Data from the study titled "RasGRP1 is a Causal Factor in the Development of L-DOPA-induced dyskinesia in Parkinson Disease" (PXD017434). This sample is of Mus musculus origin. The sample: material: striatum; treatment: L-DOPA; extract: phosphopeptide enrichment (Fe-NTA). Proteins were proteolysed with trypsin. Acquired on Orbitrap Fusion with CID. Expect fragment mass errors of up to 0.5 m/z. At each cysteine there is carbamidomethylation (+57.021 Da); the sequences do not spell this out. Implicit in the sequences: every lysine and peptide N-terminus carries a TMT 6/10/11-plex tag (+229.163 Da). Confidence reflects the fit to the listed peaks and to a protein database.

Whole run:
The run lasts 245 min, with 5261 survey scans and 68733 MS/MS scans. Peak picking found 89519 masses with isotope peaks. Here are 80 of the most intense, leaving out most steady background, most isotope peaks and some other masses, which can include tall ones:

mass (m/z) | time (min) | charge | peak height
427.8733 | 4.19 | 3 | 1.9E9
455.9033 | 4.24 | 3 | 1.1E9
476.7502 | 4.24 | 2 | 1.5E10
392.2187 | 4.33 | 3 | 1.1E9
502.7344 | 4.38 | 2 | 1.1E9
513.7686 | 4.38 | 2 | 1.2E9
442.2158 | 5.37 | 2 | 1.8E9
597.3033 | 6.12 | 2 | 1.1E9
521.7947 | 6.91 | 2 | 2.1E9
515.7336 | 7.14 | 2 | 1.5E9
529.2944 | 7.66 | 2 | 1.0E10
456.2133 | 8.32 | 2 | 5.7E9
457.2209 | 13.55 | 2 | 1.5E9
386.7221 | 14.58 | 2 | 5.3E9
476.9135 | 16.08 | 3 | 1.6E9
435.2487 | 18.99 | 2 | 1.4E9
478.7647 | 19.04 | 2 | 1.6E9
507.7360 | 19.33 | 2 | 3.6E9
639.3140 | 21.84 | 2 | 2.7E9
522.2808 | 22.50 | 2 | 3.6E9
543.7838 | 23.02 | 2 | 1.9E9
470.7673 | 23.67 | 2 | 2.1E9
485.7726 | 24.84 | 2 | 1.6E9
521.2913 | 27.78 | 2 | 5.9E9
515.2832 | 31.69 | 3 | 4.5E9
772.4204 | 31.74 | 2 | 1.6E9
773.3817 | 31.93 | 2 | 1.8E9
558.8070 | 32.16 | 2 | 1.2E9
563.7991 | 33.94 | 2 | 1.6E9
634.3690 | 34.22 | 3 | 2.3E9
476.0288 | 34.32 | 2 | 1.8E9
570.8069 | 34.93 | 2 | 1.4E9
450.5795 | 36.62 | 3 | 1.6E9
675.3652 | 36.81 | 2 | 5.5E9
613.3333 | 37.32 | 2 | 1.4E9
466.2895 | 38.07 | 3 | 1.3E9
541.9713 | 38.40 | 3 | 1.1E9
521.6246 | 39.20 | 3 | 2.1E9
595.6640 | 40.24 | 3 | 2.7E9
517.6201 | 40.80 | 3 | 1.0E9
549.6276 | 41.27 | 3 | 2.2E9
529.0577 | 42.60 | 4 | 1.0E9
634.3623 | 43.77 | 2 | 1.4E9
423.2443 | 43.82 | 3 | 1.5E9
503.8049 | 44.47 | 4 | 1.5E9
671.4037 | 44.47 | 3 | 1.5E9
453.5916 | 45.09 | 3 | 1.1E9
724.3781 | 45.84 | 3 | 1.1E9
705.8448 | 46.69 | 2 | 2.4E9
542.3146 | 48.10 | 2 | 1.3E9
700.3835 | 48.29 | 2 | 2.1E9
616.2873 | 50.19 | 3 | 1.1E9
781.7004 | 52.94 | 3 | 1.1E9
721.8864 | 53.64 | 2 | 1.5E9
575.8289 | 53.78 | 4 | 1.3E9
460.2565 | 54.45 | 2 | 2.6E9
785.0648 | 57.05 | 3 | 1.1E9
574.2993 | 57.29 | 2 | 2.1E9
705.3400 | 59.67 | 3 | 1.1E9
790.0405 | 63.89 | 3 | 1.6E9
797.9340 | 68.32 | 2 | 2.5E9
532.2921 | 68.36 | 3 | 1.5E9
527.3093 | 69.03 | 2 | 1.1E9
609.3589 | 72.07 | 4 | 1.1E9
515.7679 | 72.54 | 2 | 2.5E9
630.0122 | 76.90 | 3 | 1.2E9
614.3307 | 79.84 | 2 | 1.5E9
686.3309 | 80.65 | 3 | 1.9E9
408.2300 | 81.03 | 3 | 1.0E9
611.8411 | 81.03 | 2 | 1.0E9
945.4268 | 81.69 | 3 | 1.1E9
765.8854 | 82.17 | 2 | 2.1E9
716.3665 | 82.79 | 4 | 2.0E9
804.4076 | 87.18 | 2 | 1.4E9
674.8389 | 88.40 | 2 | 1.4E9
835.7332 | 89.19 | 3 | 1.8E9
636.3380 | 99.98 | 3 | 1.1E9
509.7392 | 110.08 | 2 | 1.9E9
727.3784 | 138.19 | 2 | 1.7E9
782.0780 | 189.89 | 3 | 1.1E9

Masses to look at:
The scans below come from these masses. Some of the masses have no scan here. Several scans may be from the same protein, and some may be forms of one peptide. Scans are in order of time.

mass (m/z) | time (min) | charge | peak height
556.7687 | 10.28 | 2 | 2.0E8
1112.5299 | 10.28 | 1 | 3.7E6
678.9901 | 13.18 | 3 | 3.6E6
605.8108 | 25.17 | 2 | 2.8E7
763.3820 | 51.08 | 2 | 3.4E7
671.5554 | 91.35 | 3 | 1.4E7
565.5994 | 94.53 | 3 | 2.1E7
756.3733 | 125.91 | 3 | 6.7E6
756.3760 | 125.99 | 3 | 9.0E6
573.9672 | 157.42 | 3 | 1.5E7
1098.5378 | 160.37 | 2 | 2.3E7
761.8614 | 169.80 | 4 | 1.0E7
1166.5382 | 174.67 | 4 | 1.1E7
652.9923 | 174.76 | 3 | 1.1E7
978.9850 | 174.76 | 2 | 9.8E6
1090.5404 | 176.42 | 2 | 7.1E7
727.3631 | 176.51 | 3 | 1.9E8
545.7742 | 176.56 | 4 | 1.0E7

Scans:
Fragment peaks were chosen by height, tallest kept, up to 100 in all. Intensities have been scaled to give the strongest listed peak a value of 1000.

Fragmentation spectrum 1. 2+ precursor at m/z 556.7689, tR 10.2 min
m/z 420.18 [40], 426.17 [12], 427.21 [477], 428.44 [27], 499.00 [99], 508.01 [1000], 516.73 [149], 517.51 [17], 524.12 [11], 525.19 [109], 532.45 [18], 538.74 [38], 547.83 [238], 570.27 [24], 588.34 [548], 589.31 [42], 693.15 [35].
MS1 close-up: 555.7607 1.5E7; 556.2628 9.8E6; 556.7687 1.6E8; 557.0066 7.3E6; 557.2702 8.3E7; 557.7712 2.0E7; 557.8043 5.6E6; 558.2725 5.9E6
Peak labels: y4 at 420.18 | b3-H3PO4 at 427.21 | parent-H3PO4++ at 508.01 | b3 at 525.19 | parent-H2O++ at 547.83 | y6-H2O at 570.27 | y6 at 588.34 | y6 M+1 at 589.31 | b5 at 693.15
Proposed sequence: GGT[Phospho]PAGSTR (prob. 90%)

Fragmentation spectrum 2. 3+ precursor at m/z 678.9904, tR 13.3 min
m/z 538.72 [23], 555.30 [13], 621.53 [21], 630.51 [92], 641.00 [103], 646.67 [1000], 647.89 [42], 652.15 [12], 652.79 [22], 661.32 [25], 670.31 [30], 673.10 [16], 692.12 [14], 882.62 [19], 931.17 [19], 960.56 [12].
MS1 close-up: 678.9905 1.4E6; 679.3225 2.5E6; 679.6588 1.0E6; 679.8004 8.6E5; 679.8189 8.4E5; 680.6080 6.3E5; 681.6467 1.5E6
Peak labels: b3-H3PO4 at 555.30 | b8-H2O++ at 621.53 | b8++ at 630.51 | parent-H3PO4+++ at 646.67 | y9 at 960.56
Proposed sequence: QNT[Phospho]REHPSTANTVDR (prob. 25%); alternatively another sequence or form (prob. 75%)

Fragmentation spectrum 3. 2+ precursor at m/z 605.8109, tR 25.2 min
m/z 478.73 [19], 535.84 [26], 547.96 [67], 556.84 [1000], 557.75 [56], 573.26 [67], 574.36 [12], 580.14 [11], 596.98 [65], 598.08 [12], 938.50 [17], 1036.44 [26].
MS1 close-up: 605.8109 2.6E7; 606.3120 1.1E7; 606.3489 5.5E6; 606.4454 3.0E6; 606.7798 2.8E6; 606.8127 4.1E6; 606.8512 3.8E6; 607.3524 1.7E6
Peak labels: parent-H3PO4++ at 556.84 | parent-H2O++ at 596.98 | b7-H3PO4 at 938.50 | b7 at 1036.44
Proposed sequence: RS[Phospho]PASIDR (prob. 50%); alternatively RSPAS[Phospho]IDR (prob. 10%); alternatively another sequence or form (prob. 40%)
These differ only in where the modification sits.

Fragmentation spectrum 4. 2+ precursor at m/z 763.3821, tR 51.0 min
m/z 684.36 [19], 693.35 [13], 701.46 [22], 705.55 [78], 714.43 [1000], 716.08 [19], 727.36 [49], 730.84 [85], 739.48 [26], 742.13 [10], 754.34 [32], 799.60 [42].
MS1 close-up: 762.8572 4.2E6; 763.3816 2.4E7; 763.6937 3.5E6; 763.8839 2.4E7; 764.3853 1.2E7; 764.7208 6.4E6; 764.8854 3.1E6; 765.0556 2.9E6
Peak labels: b5-H3PO4 at 701.46 | parent-H3PO4++ at 714.43 | y6 at 727.36 | parent-H2O++ at 754.34
Proposed sequence: SIS[Phospho]SDGRPLER (prob. 20%); alternatively S[Phospho]ISSDGRPLER (prob. 20%); alternatively SISS[Phospho]DGRPLER (prob. 20%); alternatively another sequence or form (prob. 40%)
These differ only in where the modification sits.

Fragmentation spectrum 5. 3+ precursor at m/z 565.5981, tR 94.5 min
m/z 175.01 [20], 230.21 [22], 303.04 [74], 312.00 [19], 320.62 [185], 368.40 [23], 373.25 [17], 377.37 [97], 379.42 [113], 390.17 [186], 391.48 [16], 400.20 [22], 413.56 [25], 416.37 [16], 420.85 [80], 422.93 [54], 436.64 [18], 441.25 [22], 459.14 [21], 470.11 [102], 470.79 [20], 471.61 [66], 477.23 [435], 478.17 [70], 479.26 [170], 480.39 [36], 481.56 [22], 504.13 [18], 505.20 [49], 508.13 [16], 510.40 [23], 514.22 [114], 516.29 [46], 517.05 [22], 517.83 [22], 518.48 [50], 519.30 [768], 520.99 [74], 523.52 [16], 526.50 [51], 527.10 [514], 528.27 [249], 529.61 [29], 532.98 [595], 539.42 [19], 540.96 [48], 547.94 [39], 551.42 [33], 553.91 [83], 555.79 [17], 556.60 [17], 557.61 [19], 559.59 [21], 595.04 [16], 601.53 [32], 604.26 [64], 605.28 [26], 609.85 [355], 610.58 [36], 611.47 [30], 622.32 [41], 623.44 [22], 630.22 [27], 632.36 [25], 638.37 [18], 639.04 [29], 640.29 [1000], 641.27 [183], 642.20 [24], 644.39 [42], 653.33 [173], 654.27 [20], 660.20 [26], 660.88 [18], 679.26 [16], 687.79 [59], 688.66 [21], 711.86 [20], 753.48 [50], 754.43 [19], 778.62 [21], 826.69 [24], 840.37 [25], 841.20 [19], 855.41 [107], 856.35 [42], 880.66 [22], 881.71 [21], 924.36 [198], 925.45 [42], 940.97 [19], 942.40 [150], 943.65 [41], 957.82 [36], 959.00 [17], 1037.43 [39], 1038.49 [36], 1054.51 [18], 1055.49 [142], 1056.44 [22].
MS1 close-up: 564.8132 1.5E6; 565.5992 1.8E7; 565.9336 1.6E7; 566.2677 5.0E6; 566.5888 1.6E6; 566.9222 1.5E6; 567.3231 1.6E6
Peak labels: y5++ at 320.62 | y6++ at 377.37 | b5-H3PO4++ at 379.42 | y3 at 390.17 | y7++ at 420.85 | y4 at 477.23 | y4 M+1 at 478.17 | b7-H3PO4++ at 479.26 | b7-H2O++ at 519.30 | parent-H3PO4+++ at 532.98 | b9-H3PO4++ at 604.26 | b8++ at 609.85 | y5-H2O at 622.32 | y5 at 640.29 | y5 M+1 at 641.27 | b9++ at 653.33 | b11-H3PO4++ at 711.86 | y6 at 753.48 | y6 M+1 at 754.43 | y7 at 840.37 | b5 at 855.41 | b5 M+1 at 856.35 | b6-H2O at 924.36 | b6-H2O M+1 at 925.45 | b6 at 942.40 | b7-H2O at 1037.43 | b7 at 1055.49 | b7 M+1 at 1056.44
Proposed sequence: TLS[Phospho]DESIYSSQR (prob. 65%); alternatively T[Phospho]LSDESIYSSQR (prob. 35%)
These differ only in where the modification sits.

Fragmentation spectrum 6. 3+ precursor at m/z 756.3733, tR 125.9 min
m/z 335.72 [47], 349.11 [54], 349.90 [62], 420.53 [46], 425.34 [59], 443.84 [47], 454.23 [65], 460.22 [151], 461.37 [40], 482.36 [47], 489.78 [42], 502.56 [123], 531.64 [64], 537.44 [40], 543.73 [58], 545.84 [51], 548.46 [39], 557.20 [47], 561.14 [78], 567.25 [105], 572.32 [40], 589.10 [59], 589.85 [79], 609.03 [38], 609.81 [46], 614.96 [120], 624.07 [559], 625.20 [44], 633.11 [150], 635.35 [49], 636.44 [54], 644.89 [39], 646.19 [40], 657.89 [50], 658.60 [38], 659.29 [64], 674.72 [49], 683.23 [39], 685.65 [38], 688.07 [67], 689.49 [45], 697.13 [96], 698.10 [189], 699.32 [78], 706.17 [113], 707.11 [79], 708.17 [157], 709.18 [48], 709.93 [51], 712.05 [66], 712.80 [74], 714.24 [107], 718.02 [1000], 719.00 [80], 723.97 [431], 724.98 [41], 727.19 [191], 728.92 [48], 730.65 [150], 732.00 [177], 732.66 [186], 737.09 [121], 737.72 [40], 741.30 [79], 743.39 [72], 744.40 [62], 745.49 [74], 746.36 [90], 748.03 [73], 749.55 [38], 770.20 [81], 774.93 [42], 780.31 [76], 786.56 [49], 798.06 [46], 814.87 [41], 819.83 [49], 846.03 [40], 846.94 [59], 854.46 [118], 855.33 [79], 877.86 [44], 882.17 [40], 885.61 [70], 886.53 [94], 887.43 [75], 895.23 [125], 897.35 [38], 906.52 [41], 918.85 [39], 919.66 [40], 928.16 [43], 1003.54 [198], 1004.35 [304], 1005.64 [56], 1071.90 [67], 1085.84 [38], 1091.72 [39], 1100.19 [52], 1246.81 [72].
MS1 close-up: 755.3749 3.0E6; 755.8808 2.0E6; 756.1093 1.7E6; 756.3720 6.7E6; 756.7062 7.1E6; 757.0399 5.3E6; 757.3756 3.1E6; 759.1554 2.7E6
Peak labels: y4 at 460.22 | y4 M+1 at 461.37 | y9++ at 502.56 | b3-H2O at 567.25 | b9-H2O++ at 624.07 | b9++ at 633.11 | b11-H3PO4++ at 706.17 | parent-H3PO4+++ at 723.97 | y8 at 906.52 | y9 or b16++ at 1003.54
Proposed sequence: FHALSS[Phospho]PQSPFPTTPTSR (prob. 75%); alternatively FHALSSPQS[Phospho]PFPTTPTSR (prob. 15%); alternatively FHALS[Phospho]SPQSPFPTTPTSR (prob. 10%)
These differ only in where the modification sits.

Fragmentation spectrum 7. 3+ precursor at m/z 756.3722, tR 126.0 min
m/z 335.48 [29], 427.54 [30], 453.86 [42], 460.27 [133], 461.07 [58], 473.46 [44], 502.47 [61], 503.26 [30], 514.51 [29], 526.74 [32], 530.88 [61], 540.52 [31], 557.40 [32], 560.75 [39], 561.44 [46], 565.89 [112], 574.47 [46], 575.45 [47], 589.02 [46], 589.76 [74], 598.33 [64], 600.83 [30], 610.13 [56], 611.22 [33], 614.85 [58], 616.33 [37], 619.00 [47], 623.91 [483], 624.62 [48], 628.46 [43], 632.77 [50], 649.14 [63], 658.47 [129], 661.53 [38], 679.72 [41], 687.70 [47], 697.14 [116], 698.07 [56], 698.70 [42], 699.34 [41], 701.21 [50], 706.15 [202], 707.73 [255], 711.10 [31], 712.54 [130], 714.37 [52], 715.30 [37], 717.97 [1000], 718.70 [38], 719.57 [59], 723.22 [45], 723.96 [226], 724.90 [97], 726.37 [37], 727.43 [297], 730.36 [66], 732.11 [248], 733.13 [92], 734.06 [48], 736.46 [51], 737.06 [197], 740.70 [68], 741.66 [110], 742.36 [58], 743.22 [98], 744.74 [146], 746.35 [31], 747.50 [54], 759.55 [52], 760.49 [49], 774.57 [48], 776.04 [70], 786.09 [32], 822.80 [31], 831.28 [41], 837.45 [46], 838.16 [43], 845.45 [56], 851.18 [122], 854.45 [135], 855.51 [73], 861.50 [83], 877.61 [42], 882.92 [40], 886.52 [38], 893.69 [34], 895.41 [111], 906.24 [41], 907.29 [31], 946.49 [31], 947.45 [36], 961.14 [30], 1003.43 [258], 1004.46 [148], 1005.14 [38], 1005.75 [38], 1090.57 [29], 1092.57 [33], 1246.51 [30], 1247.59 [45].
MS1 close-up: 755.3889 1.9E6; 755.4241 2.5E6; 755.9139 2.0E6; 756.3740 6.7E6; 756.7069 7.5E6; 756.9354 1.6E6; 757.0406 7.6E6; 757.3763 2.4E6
Peak labels: y4 at 460.27 | y5 at 561.44 | b9-H2O++ at 623.91 | y12++ at 658.47 | b11-H3PO4++ at 706.15 | parent-H3PO4+++ at 723.96 | y13++ at 741.66 | y7 at 759.55 | b14-H2O++ at 895.41 | y9 or b16++ at 1003.43 | y10 at 1090.57
Proposed sequence: FHALSS[Phospho]PQSPFPTTPTSR (prob. 70%); alternatively FHALS[Phospho]SPQSPFPTTPTSR (prob. 20%); alternatively FHALSSPQS[Phospho]PFPTTPTSR (prob. 5%)
These differ only in where the modification sits.

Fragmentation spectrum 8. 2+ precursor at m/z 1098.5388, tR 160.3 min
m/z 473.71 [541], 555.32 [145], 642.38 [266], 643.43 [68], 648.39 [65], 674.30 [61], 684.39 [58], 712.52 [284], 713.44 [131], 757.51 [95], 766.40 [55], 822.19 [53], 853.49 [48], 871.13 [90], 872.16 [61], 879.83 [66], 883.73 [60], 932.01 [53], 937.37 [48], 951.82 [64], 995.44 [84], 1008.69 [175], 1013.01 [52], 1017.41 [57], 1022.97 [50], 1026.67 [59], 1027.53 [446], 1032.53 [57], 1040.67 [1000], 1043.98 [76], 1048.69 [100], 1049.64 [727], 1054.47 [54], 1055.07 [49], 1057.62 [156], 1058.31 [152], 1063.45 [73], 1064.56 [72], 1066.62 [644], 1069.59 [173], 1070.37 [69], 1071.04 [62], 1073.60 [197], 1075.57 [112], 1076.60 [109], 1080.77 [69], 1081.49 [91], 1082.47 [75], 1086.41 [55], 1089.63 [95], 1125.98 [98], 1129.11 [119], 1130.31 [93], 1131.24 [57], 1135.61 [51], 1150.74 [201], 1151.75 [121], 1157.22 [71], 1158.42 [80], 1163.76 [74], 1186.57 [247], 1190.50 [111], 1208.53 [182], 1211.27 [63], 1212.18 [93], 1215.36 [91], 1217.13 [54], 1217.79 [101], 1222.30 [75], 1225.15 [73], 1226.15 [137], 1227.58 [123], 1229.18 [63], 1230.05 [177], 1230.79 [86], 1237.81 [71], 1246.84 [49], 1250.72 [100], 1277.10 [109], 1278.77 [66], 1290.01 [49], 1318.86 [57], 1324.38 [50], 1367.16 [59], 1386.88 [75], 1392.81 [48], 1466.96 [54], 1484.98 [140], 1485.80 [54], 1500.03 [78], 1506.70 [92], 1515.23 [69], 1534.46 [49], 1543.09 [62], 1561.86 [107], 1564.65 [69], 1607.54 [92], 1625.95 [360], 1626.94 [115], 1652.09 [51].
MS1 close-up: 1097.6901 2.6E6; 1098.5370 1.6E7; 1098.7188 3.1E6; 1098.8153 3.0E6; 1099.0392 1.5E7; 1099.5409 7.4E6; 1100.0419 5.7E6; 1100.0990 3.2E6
Peak labels: y2 at 473.71 | a4 at 684.39 | b4 at 712.52 | b4 M+1 at 713.44 | parent-H3PO4++ at 1049.64 | parent-H2O++ at 1089.63 | b9 at 1227.58 | y11-H3PO4 at 1386.88 | y11-H2O at 1466.96 | y11 at 1484.98 | y11 M+1 at 1485.80 | b12 at 1543.09 | b13-H3PO4 at 1625.95 | b13-H3PO4 M+1 at 1626.94
Proposed sequence: GM[Oxidation]YDGPVFDLTTT[Phospho]PK (prob. 65%); alternatively GM[Oxidation]YDGPVFDLT[Phospho]TTPK (prob. 15%); alternatively GM[Oxidation]YDGPVFDLTT[Phospho]TPK (prob. 10%)
These differ only in where the modification sits.

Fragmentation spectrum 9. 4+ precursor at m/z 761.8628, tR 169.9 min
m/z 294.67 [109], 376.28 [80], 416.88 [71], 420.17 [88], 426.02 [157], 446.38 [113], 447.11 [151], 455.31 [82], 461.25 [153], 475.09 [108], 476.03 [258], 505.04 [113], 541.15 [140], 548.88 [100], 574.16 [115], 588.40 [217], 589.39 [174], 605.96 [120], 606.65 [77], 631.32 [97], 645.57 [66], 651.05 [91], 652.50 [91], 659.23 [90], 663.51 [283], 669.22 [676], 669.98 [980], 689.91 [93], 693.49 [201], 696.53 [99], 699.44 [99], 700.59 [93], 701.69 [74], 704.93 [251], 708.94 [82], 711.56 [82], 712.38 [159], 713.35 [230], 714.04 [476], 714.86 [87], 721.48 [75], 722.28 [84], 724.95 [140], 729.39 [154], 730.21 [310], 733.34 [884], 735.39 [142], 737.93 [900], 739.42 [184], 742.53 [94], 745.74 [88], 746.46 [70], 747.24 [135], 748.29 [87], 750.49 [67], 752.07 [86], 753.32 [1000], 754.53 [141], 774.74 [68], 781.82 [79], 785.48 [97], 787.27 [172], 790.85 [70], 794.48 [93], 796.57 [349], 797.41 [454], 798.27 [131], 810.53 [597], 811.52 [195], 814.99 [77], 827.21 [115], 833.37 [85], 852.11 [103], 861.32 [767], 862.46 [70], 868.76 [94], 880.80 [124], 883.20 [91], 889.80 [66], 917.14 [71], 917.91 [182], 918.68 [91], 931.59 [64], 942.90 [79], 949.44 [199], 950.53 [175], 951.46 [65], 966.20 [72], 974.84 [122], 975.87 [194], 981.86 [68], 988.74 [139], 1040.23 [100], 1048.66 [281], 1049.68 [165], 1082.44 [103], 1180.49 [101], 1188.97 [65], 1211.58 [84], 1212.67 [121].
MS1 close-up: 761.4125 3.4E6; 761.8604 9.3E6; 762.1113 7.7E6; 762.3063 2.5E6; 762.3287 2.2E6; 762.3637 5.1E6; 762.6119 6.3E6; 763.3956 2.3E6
Peak labels: y4 at 420.17 | y6 at 588.40 | y11++ at 669.22 | b5-H2O at 735.39 | b5 at 753.32 | y13++ at 810.53 | y14++ at 861.32 | y9 at 883.20 | b7 at 949.44 | y16++ at 974.84 | y17++ at 1048.66 | b9 at 1211.58
Proposed sequence: GMYDGPVFDLTTT[Phospho]PKGGT[Phospho]PAGSTR (prob. 55%); alternatively GMYDGPVFDLTT[Phospho]TPKGGT[Phospho]PAGSTR (prob. 15%); alternatively GMYDGPVFDLTT[Phospho]T[Phospho]PKGGTPAGSTR (prob. 5%); alternatively GMYDGPVFDLT[Phospho]TTPKGGT[Phospho]PAGSTR (prob. 5%); alternatively another sequence or form (prob. 20%)
These differ only in where the modification sits.

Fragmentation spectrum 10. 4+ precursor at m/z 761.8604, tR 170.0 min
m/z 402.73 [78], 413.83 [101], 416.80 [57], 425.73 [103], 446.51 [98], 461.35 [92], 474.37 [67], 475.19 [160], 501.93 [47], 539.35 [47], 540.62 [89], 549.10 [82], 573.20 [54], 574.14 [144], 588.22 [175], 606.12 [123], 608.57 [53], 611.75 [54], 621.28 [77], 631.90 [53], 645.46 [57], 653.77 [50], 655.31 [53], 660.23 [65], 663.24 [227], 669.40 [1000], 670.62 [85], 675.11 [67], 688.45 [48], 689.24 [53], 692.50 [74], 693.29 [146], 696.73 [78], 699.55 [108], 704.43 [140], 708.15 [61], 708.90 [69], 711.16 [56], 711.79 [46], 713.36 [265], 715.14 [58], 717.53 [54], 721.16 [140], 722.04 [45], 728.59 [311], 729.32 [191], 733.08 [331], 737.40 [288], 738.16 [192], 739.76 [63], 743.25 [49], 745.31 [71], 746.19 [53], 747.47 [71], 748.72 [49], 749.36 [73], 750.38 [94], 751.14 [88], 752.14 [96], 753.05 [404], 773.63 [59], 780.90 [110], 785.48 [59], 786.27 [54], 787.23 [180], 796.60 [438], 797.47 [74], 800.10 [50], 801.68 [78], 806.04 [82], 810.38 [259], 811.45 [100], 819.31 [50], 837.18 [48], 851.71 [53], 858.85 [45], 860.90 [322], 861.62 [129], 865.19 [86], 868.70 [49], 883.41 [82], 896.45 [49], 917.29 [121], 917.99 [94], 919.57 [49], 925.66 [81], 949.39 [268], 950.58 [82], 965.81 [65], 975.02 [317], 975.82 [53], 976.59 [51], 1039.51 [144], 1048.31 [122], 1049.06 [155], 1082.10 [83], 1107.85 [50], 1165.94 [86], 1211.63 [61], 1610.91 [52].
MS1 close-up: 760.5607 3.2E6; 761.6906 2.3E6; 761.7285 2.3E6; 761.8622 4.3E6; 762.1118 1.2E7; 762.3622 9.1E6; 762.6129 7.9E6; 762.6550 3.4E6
Peak labels: y8++ at 413.83 | y13+++ at 540.62 | y6 at 588.22 | y11++ at 669.40 | y17+++ at 699.55 | parent-H3PO4++++ at 737.40 | y7-NH3 at 752.14 | b5 at 753.05 | y9-H3PO4 at 785.48 | y13++ at 810.38 | y14++ at 860.90 | y9-H2O at 865.19 | y9 at 883.41 | y15++ at 917.29 | b7 at 949.39 | b7 M+1 at 950.58 | y16++ at 975.02 | y17-H2O++ at 1039.51 | y17++ at 1048.31 | y20-H2O++ at 1165.94 | b9 at 1211.63
Proposed sequence: GMYDGPVFDLTTT[Phospho]PKGGT[Phospho]PAGSTR (prob. 75%); alternatively GMYDGPVFDLTT[Phospho]TPKGGT[Phospho]PAGSTR (prob. 15%)
These differ only in where the modification sits.

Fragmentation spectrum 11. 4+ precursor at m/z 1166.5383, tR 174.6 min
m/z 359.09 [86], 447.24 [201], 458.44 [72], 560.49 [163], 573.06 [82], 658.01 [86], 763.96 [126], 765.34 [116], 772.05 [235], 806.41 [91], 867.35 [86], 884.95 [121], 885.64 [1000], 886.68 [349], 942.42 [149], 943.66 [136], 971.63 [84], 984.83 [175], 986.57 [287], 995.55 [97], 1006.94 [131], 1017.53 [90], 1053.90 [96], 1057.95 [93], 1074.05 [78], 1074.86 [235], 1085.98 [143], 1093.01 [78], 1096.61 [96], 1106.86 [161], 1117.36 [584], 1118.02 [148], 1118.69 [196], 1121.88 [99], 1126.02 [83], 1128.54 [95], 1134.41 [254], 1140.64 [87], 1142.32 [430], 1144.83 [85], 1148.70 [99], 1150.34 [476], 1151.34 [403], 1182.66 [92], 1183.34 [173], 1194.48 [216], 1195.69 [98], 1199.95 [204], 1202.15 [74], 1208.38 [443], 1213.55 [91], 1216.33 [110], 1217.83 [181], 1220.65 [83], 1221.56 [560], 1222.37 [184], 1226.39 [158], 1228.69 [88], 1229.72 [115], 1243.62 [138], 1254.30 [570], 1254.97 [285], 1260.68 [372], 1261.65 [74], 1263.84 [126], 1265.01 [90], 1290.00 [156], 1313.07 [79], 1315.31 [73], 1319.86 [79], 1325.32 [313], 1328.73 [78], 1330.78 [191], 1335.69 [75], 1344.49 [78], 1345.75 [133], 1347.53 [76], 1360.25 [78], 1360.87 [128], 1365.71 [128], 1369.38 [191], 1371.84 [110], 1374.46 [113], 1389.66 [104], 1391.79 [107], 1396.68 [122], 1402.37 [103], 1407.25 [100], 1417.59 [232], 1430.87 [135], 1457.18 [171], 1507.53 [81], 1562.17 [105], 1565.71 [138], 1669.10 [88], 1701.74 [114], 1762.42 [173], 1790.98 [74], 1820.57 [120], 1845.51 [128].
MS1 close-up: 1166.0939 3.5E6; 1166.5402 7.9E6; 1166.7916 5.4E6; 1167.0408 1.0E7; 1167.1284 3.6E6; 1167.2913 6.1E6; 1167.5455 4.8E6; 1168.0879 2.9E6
Peak labels: nothing assigned
Proposed sequence: unidentified

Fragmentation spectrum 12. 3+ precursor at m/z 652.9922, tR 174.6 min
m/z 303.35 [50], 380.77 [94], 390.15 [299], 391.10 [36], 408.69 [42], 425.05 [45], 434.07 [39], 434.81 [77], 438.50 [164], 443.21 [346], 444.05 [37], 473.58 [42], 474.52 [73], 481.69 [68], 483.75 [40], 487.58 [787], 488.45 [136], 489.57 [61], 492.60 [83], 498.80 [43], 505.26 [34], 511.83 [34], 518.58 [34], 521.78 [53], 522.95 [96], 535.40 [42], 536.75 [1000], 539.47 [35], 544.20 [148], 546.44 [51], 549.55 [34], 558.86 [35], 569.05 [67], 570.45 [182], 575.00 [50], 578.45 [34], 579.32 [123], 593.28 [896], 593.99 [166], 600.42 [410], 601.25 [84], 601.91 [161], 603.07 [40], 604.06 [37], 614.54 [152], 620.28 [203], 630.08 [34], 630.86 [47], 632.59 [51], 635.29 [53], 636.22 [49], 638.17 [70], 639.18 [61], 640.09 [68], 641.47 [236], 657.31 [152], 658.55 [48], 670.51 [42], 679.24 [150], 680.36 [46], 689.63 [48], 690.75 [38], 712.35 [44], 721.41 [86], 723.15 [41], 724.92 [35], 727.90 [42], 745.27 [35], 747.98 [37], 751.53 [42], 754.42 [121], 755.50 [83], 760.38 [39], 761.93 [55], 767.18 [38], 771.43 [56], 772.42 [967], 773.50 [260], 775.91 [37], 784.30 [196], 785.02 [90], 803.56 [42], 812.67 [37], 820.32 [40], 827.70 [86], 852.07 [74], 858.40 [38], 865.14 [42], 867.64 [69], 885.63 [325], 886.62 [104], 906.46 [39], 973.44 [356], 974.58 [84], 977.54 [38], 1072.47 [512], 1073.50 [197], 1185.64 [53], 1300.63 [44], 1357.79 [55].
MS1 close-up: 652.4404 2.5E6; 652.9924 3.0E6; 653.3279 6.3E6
Peak labels: y3 at 390.15 | y3 M+1 at 391.10 | y8++ at 443.21 | b7++ or b8-H3PO4++ at 487.58 | y9++ at 492.60 | b8++ at 536.75 | b9-H3PO4++ at 544.20 | b4 at 578.45 | b9++ at 593.28 | y5 at 600.42 | y5 M+1 at 601.25 | b10-H3PO4++ at 601.91 | y12-H3PO4++ at 641.47 | y6 at 657.31 | b11++ or b12-H3PO4++ at 679.24 | b5 at 745.27 | y7-H2O at 754.42 | b6-H3PO4 at 760.38 | y7 at 772.42 | y7 M+1 at 773.50 | b13++ at 784.30 | b6 at 858.40 | y8 at 885.63 | y8 M+1 at 886.62 | b7 at 973.44 | b8 at 1072.47 | b8 M+1 at 1073.50 | b9 at 1185.64 | b10 at 1300.63 | b11 at 1357.79
Proposed sequence: GSGFS[Phospho]LDVIDGPISQR (prob. 90%); alternatively GS[Phospho]GFSLDVIDGPISQR (prob. 5%)
These differ only in where the modification sits.

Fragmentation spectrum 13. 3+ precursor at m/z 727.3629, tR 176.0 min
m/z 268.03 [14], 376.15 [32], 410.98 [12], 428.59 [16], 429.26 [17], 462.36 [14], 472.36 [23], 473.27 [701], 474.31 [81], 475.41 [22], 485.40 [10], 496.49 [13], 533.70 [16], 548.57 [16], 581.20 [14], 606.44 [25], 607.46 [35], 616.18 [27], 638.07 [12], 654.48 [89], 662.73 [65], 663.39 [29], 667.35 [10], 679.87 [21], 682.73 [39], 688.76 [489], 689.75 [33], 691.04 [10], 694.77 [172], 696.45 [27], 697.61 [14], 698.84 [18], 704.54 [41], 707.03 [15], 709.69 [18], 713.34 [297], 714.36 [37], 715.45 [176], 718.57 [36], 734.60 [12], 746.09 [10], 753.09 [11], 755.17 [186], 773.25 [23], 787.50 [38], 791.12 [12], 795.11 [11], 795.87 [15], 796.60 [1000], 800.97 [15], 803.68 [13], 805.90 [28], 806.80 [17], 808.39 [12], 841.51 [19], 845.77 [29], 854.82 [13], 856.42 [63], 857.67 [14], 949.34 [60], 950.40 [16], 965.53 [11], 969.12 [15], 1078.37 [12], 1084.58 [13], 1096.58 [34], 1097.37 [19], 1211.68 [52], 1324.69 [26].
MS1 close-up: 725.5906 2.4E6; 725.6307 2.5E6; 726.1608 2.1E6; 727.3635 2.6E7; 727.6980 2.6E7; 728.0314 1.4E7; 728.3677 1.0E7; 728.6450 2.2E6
Peak labels: y1 at 376.15 | y2 at 473.27 | y2 M+1 at 474.31 | b9++ at 606.44 | y8-H2O++ at 607.46 | y8++ at 616.18 | y3 at 654.48 | b10++ at 662.73 | parent-H3PO4+++ at 694.77 | b4 at 696.45 | b4 M+1 at 697.61 | b11-H2O++ at 704.54 | b11++ at 713.34 | y4 or b12-H2O++ at 755.17 | y5 at 856.42 | b7 at 949.34 | b7 M+1 at 950.40 | b8 at 1096.58 | b9 at 1211.68 | b10 at 1324.69
Proposed sequence: GMYDGPVFDLTTT[Phospho]PK (prob. 90%); alternatively GMYDGPVFDLTT[Phospho]TPK (prob. 5%)
These differ only in where the modification sits.

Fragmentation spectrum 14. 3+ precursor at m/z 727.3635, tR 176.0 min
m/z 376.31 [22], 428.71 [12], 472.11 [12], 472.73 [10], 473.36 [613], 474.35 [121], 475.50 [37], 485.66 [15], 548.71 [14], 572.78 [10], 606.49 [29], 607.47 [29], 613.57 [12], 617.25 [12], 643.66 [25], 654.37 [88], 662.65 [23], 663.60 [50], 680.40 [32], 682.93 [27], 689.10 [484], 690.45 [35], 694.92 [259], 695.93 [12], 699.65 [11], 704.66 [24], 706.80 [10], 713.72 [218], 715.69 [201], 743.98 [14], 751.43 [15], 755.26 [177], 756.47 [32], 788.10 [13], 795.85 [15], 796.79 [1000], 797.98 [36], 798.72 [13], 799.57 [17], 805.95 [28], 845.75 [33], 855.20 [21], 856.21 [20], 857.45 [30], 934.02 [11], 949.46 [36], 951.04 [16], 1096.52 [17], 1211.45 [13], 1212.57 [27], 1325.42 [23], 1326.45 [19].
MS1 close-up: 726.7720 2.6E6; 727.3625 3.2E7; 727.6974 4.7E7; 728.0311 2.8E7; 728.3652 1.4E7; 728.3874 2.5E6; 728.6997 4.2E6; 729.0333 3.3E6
The same precursor as scan 13 and at about the same time. The peaks in common include that scan's b7, b9++, b11++, y1, y2 and y3.
Peak labels: y1 at 376.31 | y2 at 473.36 | y2 M+1 at 474.35 | b9++ at 606.49 | y3 at 654.37 | parent-H3PO4+++ at 694.92 | b11++ at 713.72 | y4 at 755.26 | b7 at 949.46
Proposed sequence: GMYDGPVFDLTTT[Phospho]PK (prob. 98%)

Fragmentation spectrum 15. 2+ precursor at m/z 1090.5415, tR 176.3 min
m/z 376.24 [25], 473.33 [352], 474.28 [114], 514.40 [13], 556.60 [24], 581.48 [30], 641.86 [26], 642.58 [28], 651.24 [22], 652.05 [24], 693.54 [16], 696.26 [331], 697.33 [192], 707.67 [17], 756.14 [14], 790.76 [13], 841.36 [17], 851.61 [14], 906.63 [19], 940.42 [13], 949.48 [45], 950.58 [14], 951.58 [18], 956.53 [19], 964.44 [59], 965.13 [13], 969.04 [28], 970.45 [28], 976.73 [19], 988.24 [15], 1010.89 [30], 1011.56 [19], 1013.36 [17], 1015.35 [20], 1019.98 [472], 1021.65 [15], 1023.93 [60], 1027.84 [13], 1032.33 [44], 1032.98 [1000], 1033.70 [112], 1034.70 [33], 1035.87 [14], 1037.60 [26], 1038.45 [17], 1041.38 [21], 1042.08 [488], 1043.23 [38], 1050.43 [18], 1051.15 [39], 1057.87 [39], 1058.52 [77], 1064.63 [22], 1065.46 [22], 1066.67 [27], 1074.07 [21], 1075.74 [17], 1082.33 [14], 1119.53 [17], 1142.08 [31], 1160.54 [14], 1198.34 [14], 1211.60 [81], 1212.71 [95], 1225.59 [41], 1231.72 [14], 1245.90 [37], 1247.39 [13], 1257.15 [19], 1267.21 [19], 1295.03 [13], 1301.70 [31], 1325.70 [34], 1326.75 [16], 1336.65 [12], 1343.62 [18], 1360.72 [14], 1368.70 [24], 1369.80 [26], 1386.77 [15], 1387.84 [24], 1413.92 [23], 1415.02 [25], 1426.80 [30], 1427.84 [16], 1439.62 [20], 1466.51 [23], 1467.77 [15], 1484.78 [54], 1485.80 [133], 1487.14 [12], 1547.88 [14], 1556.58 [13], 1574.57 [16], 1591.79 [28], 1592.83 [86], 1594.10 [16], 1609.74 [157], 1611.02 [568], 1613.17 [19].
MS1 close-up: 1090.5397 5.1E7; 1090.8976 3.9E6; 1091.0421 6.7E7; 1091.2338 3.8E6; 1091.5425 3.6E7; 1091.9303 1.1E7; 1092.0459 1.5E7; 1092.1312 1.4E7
The same neutral mass as scan 14, at another charge and at about the same time. Recurring here: scan 14's b7, y1 and y2.
Peak labels: y1 at 376.24 | y2 at 473.33 | y2 M+1 at 474.28 | b4 at 696.26 | b4 M+1 at 697.33 | b7 at 949.48 | b7 M+1 at 950.58 | y7-H2O at 1066.67 | b9 at 1211.60 | y11-H3PO4 at 1386.77 | y11 at 1484.78 | b13-H3PO4 at 1609.74
Proposed sequence: GMYDGPVFDLTTT[Phospho]PK (prob. 70%); alternatively GMYDGPVFDLT[Phospho]TTPK (prob. 15%); alternatively GMYDGPVFDLTT[Phospho]TPK (prob. 10%)
These differ only in where the modification sits.

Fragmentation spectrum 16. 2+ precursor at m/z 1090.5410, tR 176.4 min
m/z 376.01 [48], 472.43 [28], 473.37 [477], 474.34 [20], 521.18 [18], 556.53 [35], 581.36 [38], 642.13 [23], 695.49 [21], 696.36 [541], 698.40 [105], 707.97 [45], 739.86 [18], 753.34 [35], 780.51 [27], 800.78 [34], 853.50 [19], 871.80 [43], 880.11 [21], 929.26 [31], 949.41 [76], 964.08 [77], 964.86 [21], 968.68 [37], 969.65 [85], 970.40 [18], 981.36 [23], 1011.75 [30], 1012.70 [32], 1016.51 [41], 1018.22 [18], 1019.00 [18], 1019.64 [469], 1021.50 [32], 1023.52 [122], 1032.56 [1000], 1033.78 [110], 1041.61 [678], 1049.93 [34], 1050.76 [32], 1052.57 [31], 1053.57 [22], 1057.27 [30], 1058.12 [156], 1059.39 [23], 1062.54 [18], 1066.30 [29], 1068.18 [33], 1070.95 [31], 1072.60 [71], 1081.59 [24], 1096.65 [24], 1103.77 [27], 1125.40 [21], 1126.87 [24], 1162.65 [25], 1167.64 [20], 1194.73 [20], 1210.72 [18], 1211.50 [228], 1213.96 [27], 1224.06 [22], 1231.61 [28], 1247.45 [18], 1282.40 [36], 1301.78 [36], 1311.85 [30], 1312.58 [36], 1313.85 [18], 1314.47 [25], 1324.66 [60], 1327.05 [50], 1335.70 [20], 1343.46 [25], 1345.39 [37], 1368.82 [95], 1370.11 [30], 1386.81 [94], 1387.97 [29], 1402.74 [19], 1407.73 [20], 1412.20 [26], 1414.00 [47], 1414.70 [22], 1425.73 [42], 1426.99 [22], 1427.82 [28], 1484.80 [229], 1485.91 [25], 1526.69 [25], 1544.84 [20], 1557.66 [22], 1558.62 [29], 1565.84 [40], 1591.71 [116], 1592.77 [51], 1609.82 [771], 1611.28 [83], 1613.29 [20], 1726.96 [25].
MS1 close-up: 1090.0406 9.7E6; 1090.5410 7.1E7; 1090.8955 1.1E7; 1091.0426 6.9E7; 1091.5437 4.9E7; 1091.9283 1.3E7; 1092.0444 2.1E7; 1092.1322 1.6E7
The same neutral mass as scan 13, in a different charge state and at about the same time. The peaks in common include that scan's b4, b7, b8, b9, b10 and y2.
Peak labels: y2 at 473.37 | y2 M+1 at 474.34 | y3-H3PO4 at 556.53 | b3 at 581.36 | b4 at 696.36 | b5 at 753.34 | b7 at 949.41 | y6 at 969.65 | parent-H3PO4++ at 1041.61 | parent-H2O++ at 1081.59 | b8 at 1096.65 | b9 at 1211.50 | y8 at 1231.61 | b10 at 1324.66 | y11-H3PO4 at 1386.81 | y11-H3PO4 M+1 at 1387.97 | b11-H2O at 1407.73 | b11 at 1425.73 | y10 at 1427.82 | y11 at 1484.80 | y11 M+1 at 1485.91 | b12 at 1526.69 | b13-H3PO4 at 1609.82
Proposed sequence: GMYDGPVFDLTTT[Phospho]PK (prob. 98%)

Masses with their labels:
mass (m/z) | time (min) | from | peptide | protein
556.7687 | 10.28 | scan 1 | GGT[Phospho]PAGSTR | Dpysl3
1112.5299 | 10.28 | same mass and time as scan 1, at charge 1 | GGT[Phospho]PAGSTR | Dpysl3
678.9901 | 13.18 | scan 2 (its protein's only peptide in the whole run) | QNT[Phospho]REHPSTANTVDR (only a guess) | Oprm1, if the peptide is right (rests on one peptide)
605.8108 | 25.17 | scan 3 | RS[Phospho]PASIDR (only a guess) | Sipa1l1, if the peptide is right
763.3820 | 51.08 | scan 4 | SIS[Phospho]SDGRPLER (only a guess) | Sipa1l1, if the peptide is right
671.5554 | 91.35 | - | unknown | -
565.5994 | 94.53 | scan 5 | TLS[Phospho]DESIYSSQR (site uncertain) | Sipa1l1
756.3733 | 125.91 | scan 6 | FHALSS[Phospho]PQSPFPTTPTSR (site uncertain) | Sipa1l1
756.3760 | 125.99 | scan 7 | FHALSS[Phospho]PQSPFPTTPTSR (site uncertain) | Sipa1l1
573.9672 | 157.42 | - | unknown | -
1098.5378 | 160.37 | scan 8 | GM[Oxidation]YDGPVFDLTTT[Phospho]PK (site uncertain) | Dpysl3
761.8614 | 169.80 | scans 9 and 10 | GMYDGPVFDLTTT[Phospho]PKGGT[Phospho]PAGSTR (site uncertain) | Dpysl3
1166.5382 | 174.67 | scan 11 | unknown | -
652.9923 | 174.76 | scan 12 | GSGFS[Phospho]LDVIDGPISQR (site uncertain) | Sipa1l1
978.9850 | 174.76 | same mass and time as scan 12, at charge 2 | GSGFS[Phospho]LDVIDGPISQR (site uncertain) | Sipa1l1
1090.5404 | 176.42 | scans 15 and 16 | GMYDGPVFDLTTT[Phospho]PK | Dpysl3
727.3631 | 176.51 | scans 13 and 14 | GMYDGPVFDLTTT[Phospho]PK | Dpysl3
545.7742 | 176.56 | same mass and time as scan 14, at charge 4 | GMYDGPVFDLTTT[Phospho]PK | Dpysl3

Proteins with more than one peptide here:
- Scans 1, 8, 9, 10, 13, 14, 15 and 16: 3 peptides of Dihydropyrimidinase-related protein 3 (Dpysl3, Q62188). These scans cover residues 497-520 of its 570 residues.
- Scans 5, 6, 7 and 12: 3 peptides of Signal-induced proliferation-associated 1-like protein 1 (Sipa1l1, Q8C0T5). These scans cover residues 254-269, 1539-1556 and 1562-1573 of its 1782 residues. Scans 3 and 4 may belong here too.